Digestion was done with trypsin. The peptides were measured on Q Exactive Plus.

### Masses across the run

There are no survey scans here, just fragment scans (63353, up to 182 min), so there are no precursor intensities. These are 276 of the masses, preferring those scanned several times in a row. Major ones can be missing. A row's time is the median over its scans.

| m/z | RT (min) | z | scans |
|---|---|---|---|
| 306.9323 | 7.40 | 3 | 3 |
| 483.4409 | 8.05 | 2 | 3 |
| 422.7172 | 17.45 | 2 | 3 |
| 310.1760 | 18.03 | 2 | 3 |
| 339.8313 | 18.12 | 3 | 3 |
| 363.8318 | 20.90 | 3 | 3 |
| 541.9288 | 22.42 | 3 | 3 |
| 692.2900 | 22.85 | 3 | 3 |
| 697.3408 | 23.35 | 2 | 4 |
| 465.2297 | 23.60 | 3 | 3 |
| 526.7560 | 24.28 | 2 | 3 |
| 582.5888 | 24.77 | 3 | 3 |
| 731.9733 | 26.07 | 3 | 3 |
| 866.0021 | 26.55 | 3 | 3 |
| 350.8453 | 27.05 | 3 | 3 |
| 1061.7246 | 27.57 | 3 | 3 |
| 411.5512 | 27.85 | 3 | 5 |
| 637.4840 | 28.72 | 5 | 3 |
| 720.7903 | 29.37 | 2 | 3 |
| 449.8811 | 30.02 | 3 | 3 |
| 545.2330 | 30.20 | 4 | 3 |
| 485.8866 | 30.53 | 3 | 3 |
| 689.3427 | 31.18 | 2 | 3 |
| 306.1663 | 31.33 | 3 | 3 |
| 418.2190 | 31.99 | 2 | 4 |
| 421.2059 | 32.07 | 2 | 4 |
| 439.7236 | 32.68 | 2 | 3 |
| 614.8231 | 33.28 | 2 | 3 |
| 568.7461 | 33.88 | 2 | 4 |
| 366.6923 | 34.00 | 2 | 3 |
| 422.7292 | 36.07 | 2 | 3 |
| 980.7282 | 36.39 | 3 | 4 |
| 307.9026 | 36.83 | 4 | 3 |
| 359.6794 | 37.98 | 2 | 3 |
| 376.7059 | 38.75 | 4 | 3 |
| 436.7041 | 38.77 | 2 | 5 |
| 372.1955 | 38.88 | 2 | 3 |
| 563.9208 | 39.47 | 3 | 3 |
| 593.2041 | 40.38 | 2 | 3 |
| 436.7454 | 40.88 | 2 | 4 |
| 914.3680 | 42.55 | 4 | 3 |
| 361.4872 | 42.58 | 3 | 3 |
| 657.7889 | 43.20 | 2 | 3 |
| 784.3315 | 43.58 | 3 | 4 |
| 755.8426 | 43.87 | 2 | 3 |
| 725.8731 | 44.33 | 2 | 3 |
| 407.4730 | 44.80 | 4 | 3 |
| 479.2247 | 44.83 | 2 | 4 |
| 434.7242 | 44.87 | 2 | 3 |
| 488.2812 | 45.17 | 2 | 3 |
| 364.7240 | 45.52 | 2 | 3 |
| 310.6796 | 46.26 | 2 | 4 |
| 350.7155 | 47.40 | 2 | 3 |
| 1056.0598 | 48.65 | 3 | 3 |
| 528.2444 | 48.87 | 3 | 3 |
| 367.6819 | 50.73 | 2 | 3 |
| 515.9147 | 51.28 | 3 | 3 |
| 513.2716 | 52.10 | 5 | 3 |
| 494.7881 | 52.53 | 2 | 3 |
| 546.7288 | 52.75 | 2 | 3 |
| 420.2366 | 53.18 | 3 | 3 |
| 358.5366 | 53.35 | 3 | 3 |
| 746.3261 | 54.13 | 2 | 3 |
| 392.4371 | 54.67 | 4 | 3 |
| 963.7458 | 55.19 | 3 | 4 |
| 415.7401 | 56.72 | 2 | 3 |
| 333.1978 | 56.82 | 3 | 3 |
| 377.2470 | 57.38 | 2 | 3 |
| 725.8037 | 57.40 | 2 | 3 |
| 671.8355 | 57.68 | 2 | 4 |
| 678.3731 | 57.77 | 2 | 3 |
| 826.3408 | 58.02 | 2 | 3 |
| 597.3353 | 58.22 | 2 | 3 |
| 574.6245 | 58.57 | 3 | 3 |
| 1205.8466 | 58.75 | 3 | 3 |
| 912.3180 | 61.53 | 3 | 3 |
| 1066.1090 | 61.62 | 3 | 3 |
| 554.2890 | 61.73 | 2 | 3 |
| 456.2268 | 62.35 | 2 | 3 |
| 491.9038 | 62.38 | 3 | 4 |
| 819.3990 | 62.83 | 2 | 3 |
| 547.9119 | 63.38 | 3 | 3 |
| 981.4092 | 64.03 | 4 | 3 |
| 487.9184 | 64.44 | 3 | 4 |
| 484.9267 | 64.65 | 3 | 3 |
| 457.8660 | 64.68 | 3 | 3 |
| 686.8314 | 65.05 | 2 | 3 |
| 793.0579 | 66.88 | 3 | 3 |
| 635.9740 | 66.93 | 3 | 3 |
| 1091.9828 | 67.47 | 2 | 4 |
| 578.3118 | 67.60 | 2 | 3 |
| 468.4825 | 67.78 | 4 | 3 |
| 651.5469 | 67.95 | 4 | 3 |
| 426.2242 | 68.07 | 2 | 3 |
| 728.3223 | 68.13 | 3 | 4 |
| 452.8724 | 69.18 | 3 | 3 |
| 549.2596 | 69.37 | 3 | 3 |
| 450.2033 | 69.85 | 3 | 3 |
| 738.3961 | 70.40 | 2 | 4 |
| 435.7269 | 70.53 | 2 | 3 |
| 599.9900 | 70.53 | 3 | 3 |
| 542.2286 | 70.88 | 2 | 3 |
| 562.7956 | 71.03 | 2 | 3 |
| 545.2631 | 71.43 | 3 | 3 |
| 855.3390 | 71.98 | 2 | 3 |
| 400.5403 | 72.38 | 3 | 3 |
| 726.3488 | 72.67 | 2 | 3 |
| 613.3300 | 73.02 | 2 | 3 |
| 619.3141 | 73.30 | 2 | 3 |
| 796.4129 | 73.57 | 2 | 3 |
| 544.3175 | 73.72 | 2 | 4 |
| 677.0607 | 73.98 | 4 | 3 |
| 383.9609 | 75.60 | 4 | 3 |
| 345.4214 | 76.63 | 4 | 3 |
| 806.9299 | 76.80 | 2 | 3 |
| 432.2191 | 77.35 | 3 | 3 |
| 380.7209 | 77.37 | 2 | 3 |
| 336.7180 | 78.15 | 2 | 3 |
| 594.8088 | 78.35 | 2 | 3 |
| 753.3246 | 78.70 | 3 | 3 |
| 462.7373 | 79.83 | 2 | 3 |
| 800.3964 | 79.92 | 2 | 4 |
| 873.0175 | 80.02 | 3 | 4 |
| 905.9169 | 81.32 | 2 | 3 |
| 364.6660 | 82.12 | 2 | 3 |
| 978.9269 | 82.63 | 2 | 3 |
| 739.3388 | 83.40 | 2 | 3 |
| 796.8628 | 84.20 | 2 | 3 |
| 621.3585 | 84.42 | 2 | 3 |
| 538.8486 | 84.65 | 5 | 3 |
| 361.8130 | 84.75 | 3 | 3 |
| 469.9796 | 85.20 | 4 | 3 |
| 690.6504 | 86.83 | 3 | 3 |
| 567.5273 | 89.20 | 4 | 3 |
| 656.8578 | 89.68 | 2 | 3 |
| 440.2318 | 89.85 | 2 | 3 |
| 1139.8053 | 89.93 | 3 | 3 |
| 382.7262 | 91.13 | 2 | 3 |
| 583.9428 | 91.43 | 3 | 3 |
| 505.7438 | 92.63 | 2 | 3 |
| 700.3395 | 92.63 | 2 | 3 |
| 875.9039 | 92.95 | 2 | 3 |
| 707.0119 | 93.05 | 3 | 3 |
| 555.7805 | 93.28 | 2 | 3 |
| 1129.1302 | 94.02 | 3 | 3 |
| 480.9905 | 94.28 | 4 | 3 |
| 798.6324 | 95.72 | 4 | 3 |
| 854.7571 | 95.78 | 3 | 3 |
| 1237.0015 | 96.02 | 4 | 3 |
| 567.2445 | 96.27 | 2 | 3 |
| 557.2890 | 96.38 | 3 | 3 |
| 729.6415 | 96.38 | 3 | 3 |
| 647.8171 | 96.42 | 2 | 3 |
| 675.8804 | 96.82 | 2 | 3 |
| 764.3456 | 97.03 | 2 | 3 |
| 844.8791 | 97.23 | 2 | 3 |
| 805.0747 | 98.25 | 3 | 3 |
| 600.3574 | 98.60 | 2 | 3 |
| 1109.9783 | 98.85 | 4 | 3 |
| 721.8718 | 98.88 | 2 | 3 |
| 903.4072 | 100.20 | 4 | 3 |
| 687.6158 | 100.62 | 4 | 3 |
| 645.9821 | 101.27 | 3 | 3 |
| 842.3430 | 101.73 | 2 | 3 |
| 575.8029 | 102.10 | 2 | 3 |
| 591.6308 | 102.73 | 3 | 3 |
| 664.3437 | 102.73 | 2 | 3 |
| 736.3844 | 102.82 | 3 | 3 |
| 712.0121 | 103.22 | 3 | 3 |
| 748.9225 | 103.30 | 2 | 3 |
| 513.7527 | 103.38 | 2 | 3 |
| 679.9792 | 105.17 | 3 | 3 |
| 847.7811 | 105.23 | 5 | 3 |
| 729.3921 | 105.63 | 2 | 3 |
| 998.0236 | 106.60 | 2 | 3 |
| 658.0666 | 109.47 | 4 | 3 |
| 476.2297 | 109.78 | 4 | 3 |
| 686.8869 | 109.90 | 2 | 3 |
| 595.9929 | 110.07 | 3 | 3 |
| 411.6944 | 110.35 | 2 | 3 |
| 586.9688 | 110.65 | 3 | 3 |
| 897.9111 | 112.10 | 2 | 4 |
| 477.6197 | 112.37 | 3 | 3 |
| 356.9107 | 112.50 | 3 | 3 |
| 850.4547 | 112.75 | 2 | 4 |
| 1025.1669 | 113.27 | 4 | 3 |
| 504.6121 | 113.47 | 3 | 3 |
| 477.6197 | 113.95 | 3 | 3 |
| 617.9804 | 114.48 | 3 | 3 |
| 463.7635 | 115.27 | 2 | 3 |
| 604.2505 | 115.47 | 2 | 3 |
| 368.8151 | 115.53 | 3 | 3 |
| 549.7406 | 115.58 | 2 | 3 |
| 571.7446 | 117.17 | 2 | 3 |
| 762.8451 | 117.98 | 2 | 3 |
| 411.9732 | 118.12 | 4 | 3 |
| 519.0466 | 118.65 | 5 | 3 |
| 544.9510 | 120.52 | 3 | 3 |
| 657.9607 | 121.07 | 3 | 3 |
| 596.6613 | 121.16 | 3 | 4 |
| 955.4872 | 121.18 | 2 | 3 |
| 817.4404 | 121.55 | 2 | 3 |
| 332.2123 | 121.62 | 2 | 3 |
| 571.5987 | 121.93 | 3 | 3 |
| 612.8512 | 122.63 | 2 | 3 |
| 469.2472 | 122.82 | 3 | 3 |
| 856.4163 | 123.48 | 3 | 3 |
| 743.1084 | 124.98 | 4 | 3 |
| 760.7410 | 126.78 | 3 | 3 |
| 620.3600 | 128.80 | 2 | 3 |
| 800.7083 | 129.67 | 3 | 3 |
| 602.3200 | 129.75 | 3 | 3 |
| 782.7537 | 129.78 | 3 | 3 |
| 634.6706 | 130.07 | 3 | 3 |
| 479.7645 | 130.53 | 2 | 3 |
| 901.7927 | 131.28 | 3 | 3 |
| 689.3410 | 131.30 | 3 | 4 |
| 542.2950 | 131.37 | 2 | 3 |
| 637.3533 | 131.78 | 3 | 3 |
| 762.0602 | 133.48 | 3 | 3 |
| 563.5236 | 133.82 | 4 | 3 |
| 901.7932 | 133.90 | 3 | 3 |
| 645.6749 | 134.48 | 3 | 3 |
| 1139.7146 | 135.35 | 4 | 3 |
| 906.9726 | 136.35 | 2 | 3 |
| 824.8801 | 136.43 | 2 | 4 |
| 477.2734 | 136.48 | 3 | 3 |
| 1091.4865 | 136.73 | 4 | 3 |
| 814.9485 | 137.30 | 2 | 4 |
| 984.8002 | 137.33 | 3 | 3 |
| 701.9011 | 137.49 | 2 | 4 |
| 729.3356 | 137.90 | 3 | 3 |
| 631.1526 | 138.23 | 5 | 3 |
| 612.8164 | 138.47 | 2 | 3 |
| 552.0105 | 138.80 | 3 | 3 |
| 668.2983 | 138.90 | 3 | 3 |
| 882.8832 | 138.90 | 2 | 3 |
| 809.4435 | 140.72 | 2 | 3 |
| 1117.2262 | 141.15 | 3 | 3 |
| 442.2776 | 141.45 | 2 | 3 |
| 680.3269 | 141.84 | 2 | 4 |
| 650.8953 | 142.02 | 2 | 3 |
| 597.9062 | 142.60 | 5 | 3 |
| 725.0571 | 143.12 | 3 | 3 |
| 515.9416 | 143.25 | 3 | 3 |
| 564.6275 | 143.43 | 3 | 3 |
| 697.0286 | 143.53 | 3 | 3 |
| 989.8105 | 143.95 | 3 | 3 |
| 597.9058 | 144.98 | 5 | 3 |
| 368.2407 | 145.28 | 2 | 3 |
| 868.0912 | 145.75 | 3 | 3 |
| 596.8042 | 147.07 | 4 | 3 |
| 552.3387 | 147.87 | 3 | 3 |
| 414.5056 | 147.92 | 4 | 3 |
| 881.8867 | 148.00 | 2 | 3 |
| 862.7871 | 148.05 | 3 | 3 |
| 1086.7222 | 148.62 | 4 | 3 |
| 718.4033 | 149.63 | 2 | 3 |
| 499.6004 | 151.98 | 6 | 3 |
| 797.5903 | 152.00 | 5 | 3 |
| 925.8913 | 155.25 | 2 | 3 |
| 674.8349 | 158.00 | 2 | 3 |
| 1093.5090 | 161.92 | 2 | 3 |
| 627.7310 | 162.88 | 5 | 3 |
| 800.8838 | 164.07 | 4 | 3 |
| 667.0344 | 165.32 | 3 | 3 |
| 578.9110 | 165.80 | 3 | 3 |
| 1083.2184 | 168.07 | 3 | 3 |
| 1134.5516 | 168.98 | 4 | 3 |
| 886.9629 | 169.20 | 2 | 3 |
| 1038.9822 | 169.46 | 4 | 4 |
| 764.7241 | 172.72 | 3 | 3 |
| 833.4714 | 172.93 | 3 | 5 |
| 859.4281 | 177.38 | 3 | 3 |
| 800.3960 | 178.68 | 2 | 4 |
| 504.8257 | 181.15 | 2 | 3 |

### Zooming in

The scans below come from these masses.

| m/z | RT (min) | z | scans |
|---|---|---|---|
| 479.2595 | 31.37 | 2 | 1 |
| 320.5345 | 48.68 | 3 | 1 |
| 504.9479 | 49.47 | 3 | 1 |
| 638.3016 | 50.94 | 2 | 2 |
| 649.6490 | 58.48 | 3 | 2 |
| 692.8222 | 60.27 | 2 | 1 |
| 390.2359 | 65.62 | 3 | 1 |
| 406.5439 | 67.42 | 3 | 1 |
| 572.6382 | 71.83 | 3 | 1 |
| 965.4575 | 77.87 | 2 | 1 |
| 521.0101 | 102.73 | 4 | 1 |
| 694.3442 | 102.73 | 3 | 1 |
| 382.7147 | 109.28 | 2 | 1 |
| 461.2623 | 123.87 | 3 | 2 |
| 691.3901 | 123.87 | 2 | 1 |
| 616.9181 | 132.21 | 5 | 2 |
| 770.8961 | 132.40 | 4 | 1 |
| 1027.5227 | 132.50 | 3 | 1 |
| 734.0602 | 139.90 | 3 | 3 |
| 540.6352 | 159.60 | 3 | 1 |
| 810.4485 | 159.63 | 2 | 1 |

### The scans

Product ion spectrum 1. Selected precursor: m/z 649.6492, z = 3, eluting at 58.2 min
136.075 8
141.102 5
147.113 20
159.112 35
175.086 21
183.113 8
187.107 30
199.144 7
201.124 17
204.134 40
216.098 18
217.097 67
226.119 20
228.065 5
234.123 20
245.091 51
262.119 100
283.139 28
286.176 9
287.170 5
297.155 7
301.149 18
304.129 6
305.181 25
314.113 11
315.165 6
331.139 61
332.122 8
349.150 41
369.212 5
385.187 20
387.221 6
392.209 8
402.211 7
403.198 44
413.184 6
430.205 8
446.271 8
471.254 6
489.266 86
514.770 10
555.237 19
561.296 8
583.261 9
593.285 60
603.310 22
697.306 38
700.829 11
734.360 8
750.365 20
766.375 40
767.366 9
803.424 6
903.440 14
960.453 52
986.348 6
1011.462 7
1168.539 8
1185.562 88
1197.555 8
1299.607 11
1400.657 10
Candidate peptides:
- FNSVVTNPQGHYNPSTGK	very high
Peak assignments: 147.113 y1+, 204.134 y2+, 305.181 y3+, 392.209 y4+, 489.266 y5+, 603.310 y6+, 766.375 y7+, 903.440 y8+, 960.453 y9+, 1185.562 y11+, 593.285 y11++, 1299.607 y12+, 1400.657 y13+, 700.829 y13++, 750.365 y14++, 262.119 b2+, 349.150 b3+, 187.107 y2-NH3+, 287.170 y3-H2O+, 471.254 y5-H2O+, 1168.539 y11-NH3+, 245.091 b2-NH3+, 331.139 b3-H2O+, 332.122 b3-NH3+, 430.205 b4-H2O+, 234.123 a2+, 183.113 internal VT-H2O, 199.144 internal VV, 201.124 internal VT, 216.098 internal TN, 226.119 internal PQ, 283.139 internal PQG, 286.176 internal SVV, 297.155 internal VTN-H2O, 301.149 internal NSV, 315.165 internal VTN, 387.221 internal SVVT, 583.261 internal PQGHY, 697.306 internal PQGHYN, 136.075 imm(Y)

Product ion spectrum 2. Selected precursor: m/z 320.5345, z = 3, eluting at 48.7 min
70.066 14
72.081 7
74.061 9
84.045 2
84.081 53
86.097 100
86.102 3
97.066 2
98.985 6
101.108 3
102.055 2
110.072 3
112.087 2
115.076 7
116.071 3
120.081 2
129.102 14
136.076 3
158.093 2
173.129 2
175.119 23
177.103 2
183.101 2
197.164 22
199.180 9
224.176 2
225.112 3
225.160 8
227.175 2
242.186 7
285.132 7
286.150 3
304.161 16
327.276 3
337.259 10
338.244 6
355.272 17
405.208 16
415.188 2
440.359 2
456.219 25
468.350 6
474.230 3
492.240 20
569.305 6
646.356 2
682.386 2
Candidate peptides:
- KLLLSTER	very high
Peak assignments: 175.119 y1+, 304.161 y2+, 405.208 y3+, 492.240 y4+, 242.186 b2+, 355.272 b3+, 468.350 b4+, 158.093 y1-NH3+, 286.150 y2-H2O+, 474.230 y4-H2O+, 224.176 b2-H2O+, 225.160 b2-NH3+, 337.259 b3-H2O+, 338.244 b3-NH3+, 101.108 a1+, 327.276 a3+, 440.359 a4+, 199.180 internal LL-CO, 227.175 internal LL, 74.061 imm(T), 84.045 imm(E-H2O), 84.081 imm(K-NH3), 86.097 imm(L/I), 102.055 imm(E), 112.087 imm(R-NH3)

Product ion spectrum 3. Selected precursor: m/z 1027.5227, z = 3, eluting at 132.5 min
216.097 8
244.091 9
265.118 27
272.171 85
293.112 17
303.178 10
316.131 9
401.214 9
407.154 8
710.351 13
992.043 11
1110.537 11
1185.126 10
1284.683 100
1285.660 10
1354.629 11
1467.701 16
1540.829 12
Candidate peptides:
- YENTGFSWLEVTIQKPHLQVHATPER	high
Peak assignments: 401.214 y3+, 710.351 y6+, 1284.683 y11+, 1540.829 y13+, 992.043 y17++, 1185.126 y20++, 293.112 b2+, 407.154 b3+, 265.118 a2+, 216.097 internal NT, 244.091 internal EN

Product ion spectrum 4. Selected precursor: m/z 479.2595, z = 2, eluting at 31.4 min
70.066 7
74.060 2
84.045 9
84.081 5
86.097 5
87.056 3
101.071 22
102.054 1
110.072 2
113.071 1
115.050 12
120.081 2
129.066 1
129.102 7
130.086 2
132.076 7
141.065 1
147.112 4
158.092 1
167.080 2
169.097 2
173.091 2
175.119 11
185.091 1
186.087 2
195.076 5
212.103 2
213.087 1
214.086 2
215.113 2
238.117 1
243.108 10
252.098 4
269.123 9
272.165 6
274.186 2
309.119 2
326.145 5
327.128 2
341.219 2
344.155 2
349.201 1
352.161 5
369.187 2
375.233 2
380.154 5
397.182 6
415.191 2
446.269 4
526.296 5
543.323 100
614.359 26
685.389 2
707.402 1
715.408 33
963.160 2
Candidate peptides:
- GGQTAPASIR	very high
Peak assignments: 175.119 y1+, 375.233 y3+, 446.269 y4+, 543.323 y5+, 272.165 y5++, 614.359 y6+, 715.408 y7+, 115.050 b2+, 243.108 b3+, 344.155 b4+, 415.191 b5+, 158.092 y1-NH3+, 526.296 y5-NH3+, 349.201 y7-H2O++, 326.145 b4-H2O+, 327.128 b4-NH3+, 397.182 b5-H2O+, 87.056 a2+, 215.113 a3+, 169.097 internal AP, 173.091 internal TA, 186.087 internal GQ, 70.066 imm(P), 74.060 imm(T), 84.045 imm(Q-NH3), 86.097 imm(L/I), 101.071 imm(Q)

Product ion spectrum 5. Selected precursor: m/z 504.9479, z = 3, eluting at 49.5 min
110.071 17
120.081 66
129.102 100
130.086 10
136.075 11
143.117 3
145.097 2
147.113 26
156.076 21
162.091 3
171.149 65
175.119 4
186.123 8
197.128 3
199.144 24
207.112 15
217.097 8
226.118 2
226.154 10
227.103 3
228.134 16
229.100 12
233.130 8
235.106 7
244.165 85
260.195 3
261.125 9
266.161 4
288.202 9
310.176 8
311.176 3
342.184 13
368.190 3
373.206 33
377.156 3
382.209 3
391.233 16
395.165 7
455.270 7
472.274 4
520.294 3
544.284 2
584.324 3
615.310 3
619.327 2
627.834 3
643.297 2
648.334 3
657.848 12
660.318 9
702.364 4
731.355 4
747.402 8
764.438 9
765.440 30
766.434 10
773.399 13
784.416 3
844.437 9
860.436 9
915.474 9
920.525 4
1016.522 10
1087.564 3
Candidate peptides: no confident match

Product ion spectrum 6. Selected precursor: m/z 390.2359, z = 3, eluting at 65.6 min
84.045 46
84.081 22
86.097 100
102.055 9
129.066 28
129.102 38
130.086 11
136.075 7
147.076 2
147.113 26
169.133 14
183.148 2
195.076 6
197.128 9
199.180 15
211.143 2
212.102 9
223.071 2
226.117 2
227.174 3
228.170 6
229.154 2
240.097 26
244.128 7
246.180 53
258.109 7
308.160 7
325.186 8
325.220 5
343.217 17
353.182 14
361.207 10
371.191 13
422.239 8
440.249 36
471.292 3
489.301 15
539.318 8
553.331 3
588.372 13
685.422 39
Candidate peptides:
- EQLLPVKDVK	very high
Peak assignments: 147.113 y1+, 246.180 y2+, 361.207 y3+, 489.301 y4+, 588.372 y5+, 685.422 y6+, 343.217 y6++, 258.109 b2+, 371.191 b3+, 129.102 y1-H2O+, 130.086 y1-NH3+, 228.170 y2-H2O+, 229.154 y2-NH3+, 471.292 y4-H2O+, 240.097 b2-H2O+, 353.182 b3-H2O+, 102.055 a1+, 169.133 internal PV-CO, 183.148 internal LP-CO, 197.128 internal PV, 199.180 internal LL-CO, 211.143 internal LP, 227.174 internal LL, 244.128 internal KD, 325.220 internal PVK, 440.249 internal PVKD, 539.318 internal PVKDV, 84.045 imm(E-H2O), 84.081 imm(K-NH3), 86.097 imm(L/I)

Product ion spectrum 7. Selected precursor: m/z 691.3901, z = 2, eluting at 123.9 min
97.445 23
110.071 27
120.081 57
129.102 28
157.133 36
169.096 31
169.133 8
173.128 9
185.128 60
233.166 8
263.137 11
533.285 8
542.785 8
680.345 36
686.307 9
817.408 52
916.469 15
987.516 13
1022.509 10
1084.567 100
Candidate peptides:
- AILPAVHFNRPF	very high
Peak assignments: 263.137 y2+, 533.285 y4+, 680.345 y5+, 817.408 y6+, 916.469 y7+, 987.516 y8+, 1084.567 y9+, 542.785 y9++, 185.128 b2+, 157.133 a2+, 169.096 internal PA, 110.071 imm(H), 120.081 imm(F)

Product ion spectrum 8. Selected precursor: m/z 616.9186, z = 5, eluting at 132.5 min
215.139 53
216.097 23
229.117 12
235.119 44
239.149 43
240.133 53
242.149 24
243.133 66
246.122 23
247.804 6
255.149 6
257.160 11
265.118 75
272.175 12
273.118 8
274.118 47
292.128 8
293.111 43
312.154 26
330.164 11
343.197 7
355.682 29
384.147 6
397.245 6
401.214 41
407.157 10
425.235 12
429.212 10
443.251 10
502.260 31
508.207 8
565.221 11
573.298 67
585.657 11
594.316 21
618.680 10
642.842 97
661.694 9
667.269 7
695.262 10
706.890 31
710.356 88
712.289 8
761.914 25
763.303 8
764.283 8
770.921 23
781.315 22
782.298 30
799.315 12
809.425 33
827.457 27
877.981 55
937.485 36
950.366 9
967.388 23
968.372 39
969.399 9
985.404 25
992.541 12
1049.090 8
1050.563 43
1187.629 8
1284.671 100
Same neutral mass as scan 3, in a different charge state and at about the same time. Recurring here: scan 3's b2+, b3+, y3+, y6+ and y11+.
Candidate peptides:
- YENTGFSWLEVTIQKPHLQVHATPER	very high
Peak assignments: 401.214 y3+, 502.260 y4+, 573.298 y5+, 710.356 y6+, 355.682 y6++, 809.425 y7+, 937.485 y8+, 1050.563 y9+, 1187.629 y10+, 594.316 y10++, 1284.671 y11+, 642.842 y11++, 706.890 y12++, 770.921 y13++, 827.457 y14++, 877.981 y15++, 585.657 y15+++, 618.680 y16+++, 661.694 y17+++, 293.111 b2+, 407.157 b3+, 508.207 b4+, 565.221 b5+, 712.289 b6+, 799.315 b7+, 985.404 b8+, 761.914 y13-H2O++, 695.262 b6-NH3+, 781.315 b7-H2O+, 782.298 b7-NH3+, 967.388 b8-H2O+, 968.372 b8-NH3+, 265.118 a2+, 215.139 internal TI, 216.097 internal NT, 229.117 internal EV, 235.119 internal PH, 242.149 internal IQ, 243.133 internal LE, 246.122 internal SW-CO, 257.160 internal QK, 273.118 internal NTG, 274.118 internal SW, 292.128 internal GFS, 312.154 internal EVT-H2O, 330.164 internal EVT, 343.197 internal TIQ, 429.212 internal WLE, 443.251 internal LEVT

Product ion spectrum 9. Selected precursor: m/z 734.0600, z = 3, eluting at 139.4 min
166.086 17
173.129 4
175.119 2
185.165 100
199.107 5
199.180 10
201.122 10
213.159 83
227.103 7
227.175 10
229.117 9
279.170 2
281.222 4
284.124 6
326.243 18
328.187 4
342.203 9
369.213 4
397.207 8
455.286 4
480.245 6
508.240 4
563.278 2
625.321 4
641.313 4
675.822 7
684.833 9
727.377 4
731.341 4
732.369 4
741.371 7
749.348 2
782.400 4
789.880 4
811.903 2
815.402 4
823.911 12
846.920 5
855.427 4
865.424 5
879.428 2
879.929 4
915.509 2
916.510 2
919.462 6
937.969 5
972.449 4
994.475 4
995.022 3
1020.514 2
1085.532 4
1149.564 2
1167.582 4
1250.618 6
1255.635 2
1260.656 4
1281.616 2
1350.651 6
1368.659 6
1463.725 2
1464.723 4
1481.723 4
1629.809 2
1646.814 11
Candidate peptides:
- VLIVEPEGIKQEHTFNSLF	very high
Peak assignments: 166.086 y1+, 279.170 y2+, 480.245 y4+, 865.424 y7+, 1250.618 y10+, 1646.814 y14+, 823.911 y14++, 937.969 y16++, 213.159 b2+, 326.243 b3+, 815.402 y14-NH3++, 879.428 y15-H2O++, 879.929 y15-NH3++, 185.165 a2+, 173.129 internal SL-CO, 199.107 internal EP-CO, 199.180 internal LI-CO, 201.122 internal SL, 227.103 internal EP, 227.175 internal LI, 229.117 internal VE, 284.124 internal PEG, 342.203 internal IVE, 397.207 internal PEGI, 455.286 internal LIVE

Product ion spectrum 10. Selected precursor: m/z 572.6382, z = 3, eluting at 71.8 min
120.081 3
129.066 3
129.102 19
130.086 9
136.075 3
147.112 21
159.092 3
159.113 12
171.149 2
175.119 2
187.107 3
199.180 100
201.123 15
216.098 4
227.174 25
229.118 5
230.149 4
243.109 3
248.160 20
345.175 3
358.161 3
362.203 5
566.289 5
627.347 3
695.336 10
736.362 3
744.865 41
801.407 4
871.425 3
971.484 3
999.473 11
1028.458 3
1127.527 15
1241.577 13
Candidate peptides:
- LIVEELRENEQNTK via the M+1 peak	very high
Peak assignments: 147.112 y1+, 248.160 y2+, 362.203 y3+, 566.289 y9++, 695.336 y11++, 744.865 y12++, 801.407 y13++, 227.174 b2+, 129.102 y1-H2O+, 130.086 y1-NH3+, 230.149 y2-H2O+, 345.175 y3-NH3+, 199.180 a2+, 201.123 internal VE-CO, 216.098 internal NT, 229.118 internal VE, 243.109 internal QN, 358.161 internal VEE

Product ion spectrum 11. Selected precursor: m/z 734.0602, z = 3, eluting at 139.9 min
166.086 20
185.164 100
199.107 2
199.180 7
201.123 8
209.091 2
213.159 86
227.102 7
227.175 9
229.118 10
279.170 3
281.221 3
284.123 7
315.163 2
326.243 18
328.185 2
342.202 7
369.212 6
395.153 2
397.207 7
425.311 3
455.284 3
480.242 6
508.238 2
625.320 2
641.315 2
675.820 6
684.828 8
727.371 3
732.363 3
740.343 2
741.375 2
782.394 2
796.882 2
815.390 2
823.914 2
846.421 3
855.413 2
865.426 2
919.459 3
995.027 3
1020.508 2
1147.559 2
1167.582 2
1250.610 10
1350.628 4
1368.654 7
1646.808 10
Same precursor as scan 9. The peaks in common include that scan's b3+, y1+, y2+, y4+, y7+, y10+, y14+ and y14++.
Candidate peptides:
- VLIVEPEGIKQEHTFNSLF	very high
Peak assignments: 166.086 y1+, 279.170 y2+, 480.242 y4+, 865.426 y7+, 1250.610 y10+, 1646.808 y14+, 823.914 y14++, 213.159 b2+, 326.243 b3+, 425.311 b4+, 815.390 y14-NH3++, 185.164 a2+, 199.107 internal EP-CO, 199.180 internal LI-CO, 201.123 internal SL, 209.091 internal EP-H2O, 227.102 internal EP, 227.175 internal LI, 229.118 internal VE, 284.123 internal PEG, 315.163 internal NSL, 342.202 internal IVE, 397.207 internal PEGI, 455.284 internal LIVE

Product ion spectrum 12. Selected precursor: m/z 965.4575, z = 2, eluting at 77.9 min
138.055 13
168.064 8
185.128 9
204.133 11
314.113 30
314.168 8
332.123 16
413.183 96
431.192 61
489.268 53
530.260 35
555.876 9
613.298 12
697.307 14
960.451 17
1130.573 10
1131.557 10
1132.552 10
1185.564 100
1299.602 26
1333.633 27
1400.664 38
Candidate peptides:
- FN[Ammonia-loss]SVVTNPQGHYNPSTGK	low
Peak assignments: 204.133 y2+, 489.268 y5+, 960.451 y9+, 1185.564 y11+, 1299.602 y12+, 1400.664 y13+, 332.123 b3+, 431.192 b4+, 530.260 b5+, 314.113 b3-H2O+, 413.183 b4-H2O+, 613.298 b6-H2O+, 697.307 internal PQGHYN

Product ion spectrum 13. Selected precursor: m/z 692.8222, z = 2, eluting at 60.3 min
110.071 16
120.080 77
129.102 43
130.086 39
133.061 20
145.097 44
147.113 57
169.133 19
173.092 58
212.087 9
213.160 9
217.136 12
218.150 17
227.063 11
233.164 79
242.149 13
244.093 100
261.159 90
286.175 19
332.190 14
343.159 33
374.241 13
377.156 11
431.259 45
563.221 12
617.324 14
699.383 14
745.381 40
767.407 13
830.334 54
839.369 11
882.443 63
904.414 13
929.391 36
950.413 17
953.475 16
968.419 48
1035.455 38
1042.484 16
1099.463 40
Candidate peptides:
- DQVLVSC[Carbamidomethyl]DTGYK	moderate
Peak assignments: 147.113 y1+, 830.334 y7+, 929.391 y8+, 1042.484 y9+, 244.093 b2+, 343.159 b3+, 129.102 y1-H2O+, 130.086 y1-NH3+, 227.063 b2-NH3+

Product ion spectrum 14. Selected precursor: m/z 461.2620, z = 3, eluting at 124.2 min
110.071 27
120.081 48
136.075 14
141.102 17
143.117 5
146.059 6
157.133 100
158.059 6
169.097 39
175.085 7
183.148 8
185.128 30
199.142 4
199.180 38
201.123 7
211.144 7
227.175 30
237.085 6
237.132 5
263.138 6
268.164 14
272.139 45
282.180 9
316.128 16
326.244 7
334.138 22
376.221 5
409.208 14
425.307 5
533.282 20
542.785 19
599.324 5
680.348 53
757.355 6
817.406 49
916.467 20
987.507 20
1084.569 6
The same neutral mass as scan 7, at another charge and at about the same time. Shared peaks include scan 7's y2+, y4+, y5+, y6+, y7+, y8+, y9+ and y9++.
Candidate peptides:
- AILPAVHFNRPF	very high
Peak assignments: 263.138 y2+, 533.282 y4+, 680.348 y5+, 817.406 y6+, 409.208 y6++, 916.467 y7+, 987.507 y8+, 1084.569 y9+, 542.785 y9++, 599.324 y10++, 185.128 b2+, 157.133 a2+, 141.102 internal PA-CO, 169.097 internal PA, 183.148 internal LP-CO, 199.180 internal IL-CO, 211.144 internal LP, 227.175 internal IL, 237.132 internal VH, 268.164 internal PAV, 282.180 internal LPA, 110.071 imm(H), 120.081 imm(F)

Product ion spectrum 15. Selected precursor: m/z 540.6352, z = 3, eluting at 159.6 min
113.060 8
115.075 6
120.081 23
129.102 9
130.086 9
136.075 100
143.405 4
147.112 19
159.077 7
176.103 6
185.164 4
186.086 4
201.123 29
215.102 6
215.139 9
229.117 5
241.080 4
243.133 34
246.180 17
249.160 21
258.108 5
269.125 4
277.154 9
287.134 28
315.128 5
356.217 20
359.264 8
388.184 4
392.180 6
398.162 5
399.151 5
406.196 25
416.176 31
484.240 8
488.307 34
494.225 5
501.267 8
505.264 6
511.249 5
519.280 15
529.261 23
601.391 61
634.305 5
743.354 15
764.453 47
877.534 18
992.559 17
Candidate peptides:
- TGQELVDLYIELVK	very high
Peak assignments: 147.112 y1+, 246.180 y2+, 359.264 y3+, 488.307 y4+, 601.391 y5+, 764.453 y6+, 877.534 y7+, 992.559 y8+, 159.077 b2+, 287.134 b3+, 416.176 b4+, 529.261 b5+, 743.354 b7+, 129.102 y1-H2O+, 130.086 y1-NH3+, 269.125 b3-H2O+, 398.162 b4-H2O+, 399.151 b4-NH3+, 511.249 b5-H2O+, 388.184 a4+, 501.267 a5+, 186.086 internal GQ, 201.123 internal DL-CO, 215.102 internal VD, 215.139 internal EL-CO, 229.117 internal DL, 243.133 internal EL, 249.160 internal LY-CO, 258.108 internal QE, 277.154 internal LY, 315.128 internal GQE, 356.217 internal IEL, 392.180 internal DLY, 406.196 internal YIE, 505.264 internal DLYI, 519.280 internal LYIE, 136.075 imm(Y)

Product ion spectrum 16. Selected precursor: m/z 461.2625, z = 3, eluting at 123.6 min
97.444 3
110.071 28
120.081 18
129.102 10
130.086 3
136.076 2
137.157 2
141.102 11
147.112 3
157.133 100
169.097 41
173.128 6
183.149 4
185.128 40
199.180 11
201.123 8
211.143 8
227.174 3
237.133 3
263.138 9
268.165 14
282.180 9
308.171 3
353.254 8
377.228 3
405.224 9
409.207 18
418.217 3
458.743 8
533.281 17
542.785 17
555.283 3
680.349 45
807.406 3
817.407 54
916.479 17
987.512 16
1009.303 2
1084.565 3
Same neutral mass as scan 7, in a different charge state and at about the same time. Recurring here: that scan's y2+, y4+, y5+, y6+, y7+, y8+, y9+ and y9++.
Candidate peptides:
- AILPAVHFNRPF	very high
Peak assignments: 263.138 y2+, 533.281 y4+, 680.349 y5+, 817.407 y6+, 409.207 y6++, 916.479 y7+, 458.743 y7++, 987.512 y8+, 1084.565 y9+, 542.785 y9++, 185.128 b2+, 157.133 a2+, 141.102 internal PA-CO, 169.097 internal PA, 183.149 internal LP-CO, 199.180 internal IL-CO, 211.143 internal LP, 227.174 internal IL, 237.133 internal VH, 268.165 internal PAV, 282.180 internal LPA, 308.171 internal AVH, 405.224 internal PAVH, 418.217 internal FNR, 110.071 imm(H), 120.081 imm(F)

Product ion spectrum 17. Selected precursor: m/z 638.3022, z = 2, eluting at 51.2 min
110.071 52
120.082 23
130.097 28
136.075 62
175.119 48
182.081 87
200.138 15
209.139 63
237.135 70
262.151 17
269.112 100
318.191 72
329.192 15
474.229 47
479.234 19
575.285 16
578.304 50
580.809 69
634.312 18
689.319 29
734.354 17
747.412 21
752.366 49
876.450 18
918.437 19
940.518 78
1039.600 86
Candidate peptides:
- NLNHVSSPSASY	high
Peak assignments: 182.081 y1+, 269.112 y2+, 479.234 b4+, 578.304 b5+, 752.366 b7+, 734.354 b7-H2O+, 918.437 b9-H2O+, 200.138 a2+, 110.071 imm(H), 136.075 imm(Y)

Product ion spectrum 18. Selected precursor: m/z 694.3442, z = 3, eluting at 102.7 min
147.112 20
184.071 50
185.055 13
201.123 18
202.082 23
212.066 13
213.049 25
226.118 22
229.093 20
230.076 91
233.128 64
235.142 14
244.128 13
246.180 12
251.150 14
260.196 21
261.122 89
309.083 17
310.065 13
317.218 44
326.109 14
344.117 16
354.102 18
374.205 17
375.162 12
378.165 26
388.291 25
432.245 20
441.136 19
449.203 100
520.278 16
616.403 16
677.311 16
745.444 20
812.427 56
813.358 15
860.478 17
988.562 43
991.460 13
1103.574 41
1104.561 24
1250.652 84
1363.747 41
Candidate peptides:
- NDNNPYIFDKDELDKLK	very high
Peak assignments: 147.112 y1+, 260.196 y2+, 388.291 y3+, 616.403 y5+, 745.444 y6+, 860.478 y7+, 988.562 y8+, 1103.574 y9+, 1250.652 y10+, 1363.747 y11+, 812.427 y13++, 230.076 b2+, 344.117 b3+, 212.066 b2-H2O+, 213.049 b2-NH3+, 326.109 b3-H2O+, 441.136 b4-NH3+, 813.358 b7-H2O+, 202.082 a2+, 229.093 internal NN, 233.128 internal PY-CO, 244.128 internal DK, 261.122 internal PY, 374.205 internal PYI

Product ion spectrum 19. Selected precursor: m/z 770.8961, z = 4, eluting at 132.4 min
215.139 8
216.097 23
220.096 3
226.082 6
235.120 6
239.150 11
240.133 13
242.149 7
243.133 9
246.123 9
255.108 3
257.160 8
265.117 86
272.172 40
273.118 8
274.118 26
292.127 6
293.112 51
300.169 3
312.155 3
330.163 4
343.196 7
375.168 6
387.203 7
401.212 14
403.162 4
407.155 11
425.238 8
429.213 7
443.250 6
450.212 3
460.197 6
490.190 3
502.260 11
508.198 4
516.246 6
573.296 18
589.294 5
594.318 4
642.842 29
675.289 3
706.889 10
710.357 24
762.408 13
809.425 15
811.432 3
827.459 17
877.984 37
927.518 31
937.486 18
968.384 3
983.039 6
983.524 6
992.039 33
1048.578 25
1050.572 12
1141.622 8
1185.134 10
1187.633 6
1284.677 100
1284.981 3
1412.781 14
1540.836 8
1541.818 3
Same neutral mass as scan 8, at another charge and at about the same time. Recurring here: that scan's y9+, y10+, y10++, y11+, y11++, y12++, y14++ and y15++.
Candidate peptides:
- YENTGFSWLEVTIQKPHLQVHATPER	very high
Peak assignments: 401.212 y3+, 502.260 y4+, 573.296 y5+, 710.357 y6+, 809.425 y7+, 937.486 y8+, 1050.572 y9+, 1187.633 y10+, 594.318 y10++, 1284.677 y11+, 642.842 y11++, 1412.781 y12+, 706.889 y12++, 1540.836 y13+, 827.459 y14++, 877.984 y15++, 927.518 y16++, 992.039 y17++, 1048.578 y18++, 1141.622 y19++, 1185.134 y20++, 293.112 b2+, 407.155 b3+, 508.198 b4+, 762.408 y13-NH3++, 983.039 y17-H2O++, 983.524 y17-NH3++, 490.190 b4-H2O+, 968.384 b8-NH3+, 265.117 a2+, 215.139 internal TI, 216.097 internal NT, 235.120 internal PH, 242.149 internal IQ, 243.133 internal LE, 246.123 internal SW-CO, 255.108 internal NTG-H2O, 257.160 internal QK, 273.118 internal NTG, 274.118 internal SW, 292.127 internal GFS, 300.169 internal WL, 312.155 internal EVT-H2O, 330.163 internal EVT, 343.196 internal TIQ, 387.203 internal SWL, 429.213 internal WLE, 443.250 internal LEVT, 516.246 internal SWLE

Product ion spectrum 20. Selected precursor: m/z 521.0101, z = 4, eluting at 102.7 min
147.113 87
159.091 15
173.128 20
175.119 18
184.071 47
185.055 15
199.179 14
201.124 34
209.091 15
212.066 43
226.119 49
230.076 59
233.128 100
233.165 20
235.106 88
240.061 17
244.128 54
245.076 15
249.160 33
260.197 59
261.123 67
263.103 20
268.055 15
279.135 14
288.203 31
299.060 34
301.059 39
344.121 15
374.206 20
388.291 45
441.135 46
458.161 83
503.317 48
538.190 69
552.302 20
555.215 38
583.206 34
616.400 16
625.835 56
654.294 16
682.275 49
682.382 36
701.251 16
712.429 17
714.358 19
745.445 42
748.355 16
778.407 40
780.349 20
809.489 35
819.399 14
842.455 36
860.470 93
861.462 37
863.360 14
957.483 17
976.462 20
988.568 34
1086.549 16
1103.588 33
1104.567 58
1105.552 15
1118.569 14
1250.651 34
Same neutral mass as scan 18, in a different charge state and at about the same time. The peaks in common include that scan's y2+, y3+, y5+, y6+, y7+, y8+, y9+ and y10+.
Candidate peptides:
- NDNNPYIFDKDELDKLK	very high
Peak assignments: 147.113 y1+, 260.197 y2+, 388.291 y3+, 503.317 y4+, 616.400 y5+, 745.445 y6+, 860.470 y7+, 988.568 y8+, 1103.588 y9+, 552.302 y9++, 1250.651 y10+, 625.835 y10++, 682.382 y11++, 230.076 b2+, 344.121 b3+, 458.161 b4+, 555.215 b5+, 842.455 y7-H2O+, 212.066 b2-H2O+, 441.135 b4-NH3+, 538.190 b5-NH3+, 701.251 b6-NH3+, 233.128 internal PY-CO, 235.106 internal FD-CO, 244.128 internal DK, 245.076 internal DE, 261.123 internal PY, 263.103 internal FD, 374.206 internal PYI

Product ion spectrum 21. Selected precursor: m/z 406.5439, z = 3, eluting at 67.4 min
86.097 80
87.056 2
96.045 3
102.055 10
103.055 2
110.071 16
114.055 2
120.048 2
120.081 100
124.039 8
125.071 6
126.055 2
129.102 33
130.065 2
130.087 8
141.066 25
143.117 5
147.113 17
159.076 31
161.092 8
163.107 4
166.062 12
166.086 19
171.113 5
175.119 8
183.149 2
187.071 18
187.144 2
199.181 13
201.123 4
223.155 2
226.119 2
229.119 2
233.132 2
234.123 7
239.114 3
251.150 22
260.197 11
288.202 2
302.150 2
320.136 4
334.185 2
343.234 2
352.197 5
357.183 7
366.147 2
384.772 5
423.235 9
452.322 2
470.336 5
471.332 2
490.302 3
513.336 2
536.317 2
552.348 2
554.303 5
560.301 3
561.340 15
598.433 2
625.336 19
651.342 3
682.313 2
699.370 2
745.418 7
Candidate peptides:
- IHTALDKADSF	high
Peak assignments: 166.086 y1+, 251.150 b2+, 352.197 b3+, 423.235 b4+, 536.317 b5+, 651.342 b6+, 334.185 b3-H2O+, 223.155 a2+, 159.076 internal AD-CO, 187.071 internal AD, 201.123 internal LD-CO, 229.119 internal LD, 239.114 internal HT, 86.097 imm(L/I), 110.071 imm(H), 120.081 imm(F)

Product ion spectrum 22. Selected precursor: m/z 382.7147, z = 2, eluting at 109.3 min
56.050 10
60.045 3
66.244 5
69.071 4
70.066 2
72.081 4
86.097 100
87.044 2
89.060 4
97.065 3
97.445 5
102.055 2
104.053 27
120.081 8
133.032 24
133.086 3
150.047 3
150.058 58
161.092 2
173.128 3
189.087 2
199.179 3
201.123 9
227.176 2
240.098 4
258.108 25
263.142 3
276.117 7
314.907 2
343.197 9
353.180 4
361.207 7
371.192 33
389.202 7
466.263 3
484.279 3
Candidate peptides:
- STSIIIM	high
Peak assignments: 150.058 y1+, 263.142 y2+, 189.087 b2+, 276.117 b3+, 389.202 b4+, 258.108 b3-H2O+, 371.192 b4-H2O+, 484.279 b5-H2O+, 60.045 a1+, 161.092 a2+, 361.207 a4+, 173.128 internal SI-CO, 199.179 internal II-CO, 201.123 internal SI, 227.176 internal II, 86.097 imm(L/I), 104.053 imm(M)

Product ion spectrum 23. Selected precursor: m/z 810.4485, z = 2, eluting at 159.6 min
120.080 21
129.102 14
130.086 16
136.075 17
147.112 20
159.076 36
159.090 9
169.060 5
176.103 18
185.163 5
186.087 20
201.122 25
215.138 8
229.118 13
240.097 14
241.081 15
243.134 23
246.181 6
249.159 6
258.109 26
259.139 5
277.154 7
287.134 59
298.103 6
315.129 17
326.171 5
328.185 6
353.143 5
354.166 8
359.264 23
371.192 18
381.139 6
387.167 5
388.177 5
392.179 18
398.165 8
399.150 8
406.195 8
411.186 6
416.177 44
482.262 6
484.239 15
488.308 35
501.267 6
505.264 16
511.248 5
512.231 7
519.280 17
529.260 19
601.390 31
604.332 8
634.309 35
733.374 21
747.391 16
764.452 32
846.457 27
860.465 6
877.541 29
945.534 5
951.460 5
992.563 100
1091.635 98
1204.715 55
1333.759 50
Same neutral mass as scan 15, at another charge and at about the same time. Shared peaks include that scan's y1+, y2+, y3+, y4+, y5+, y6+, y7+ and y8+.
Candidate peptides:
- TGQELVDLYIELVK	very high
Peak assignments: 147.112 y1+, 246.181 y2+, 359.264 y3+, 488.308 y4+, 601.390 y5+, 764.452 y6+, 877.541 y7+, 992.563 y8+, 1091.635 y9+, 1204.715 y10+, 1333.759 y11+, 159.076 b2+, 287.134 b3+, 416.177 b4+, 529.260 b5+, 129.102 y1-H2O+, 130.086 y1-NH3+, 398.165 b4-H2O+, 399.150 b4-NH3+, 511.248 b5-H2O+, 512.231 b5-NH3+, 259.139 a3+, 501.267 a5+, 186.087 internal GQ, 201.122 internal DL-CO, 215.138 internal EL-CO, 229.118 internal DL, 240.097 internal QE-H2O, 243.134 internal EL, 249.159 internal LY-CO, 258.109 internal QE, 277.154 internal LY, 315.129 internal GQE, 328.185 internal LVD, 371.192 internal QEL, 392.179 internal DLY, 406.195 internal YIE, 505.264 internal DLYI, 519.280 internal LYIE, 136.075 imm(Y)

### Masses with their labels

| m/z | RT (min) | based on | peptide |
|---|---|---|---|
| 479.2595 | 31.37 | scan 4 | GGQTAPASIR |
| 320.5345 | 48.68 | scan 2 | KLLLSTER |
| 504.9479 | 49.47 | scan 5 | unknown |
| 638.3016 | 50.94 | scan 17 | NLNHVSSPSASY |
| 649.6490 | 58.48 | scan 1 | FNSVVTNPQGHYNPSTGK |
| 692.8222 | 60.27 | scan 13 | DQVLVSC[Carbamidomethyl]DTGYK (uncertain) |
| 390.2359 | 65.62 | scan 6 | EQLLPVKDVK |
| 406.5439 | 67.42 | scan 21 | IHTALDKADSF |
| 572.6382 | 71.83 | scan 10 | LIVEELRENEQNTK via the M+1 peak |
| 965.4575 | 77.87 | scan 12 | FN[Ammonia-loss]SVVTNPQGHYNPSTGK (only a guess) |
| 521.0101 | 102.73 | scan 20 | NDNNPYIFDKDELDKLK |
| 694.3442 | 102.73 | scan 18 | NDNNPYIFDKDELDKLK |
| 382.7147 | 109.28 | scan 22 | STSIIIM |
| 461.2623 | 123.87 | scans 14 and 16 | AILPAVHFNRPF |
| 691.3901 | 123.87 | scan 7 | AILPAVHFNRPF |
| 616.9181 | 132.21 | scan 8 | YENTGFSWLEVTIQKPHLQVHATPER |
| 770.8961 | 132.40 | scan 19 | YENTGFSWLEVTIQKPHLQVHATPER |
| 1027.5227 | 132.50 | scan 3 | YENTGFSWLEVTIQKPHLQVHATPER |
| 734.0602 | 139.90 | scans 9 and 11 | VLIVEPEGIKQEHTFNSLF |
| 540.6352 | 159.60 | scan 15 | TGQELVDLYIELVK |
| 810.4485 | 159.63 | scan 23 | TGQELVDLYIELVK |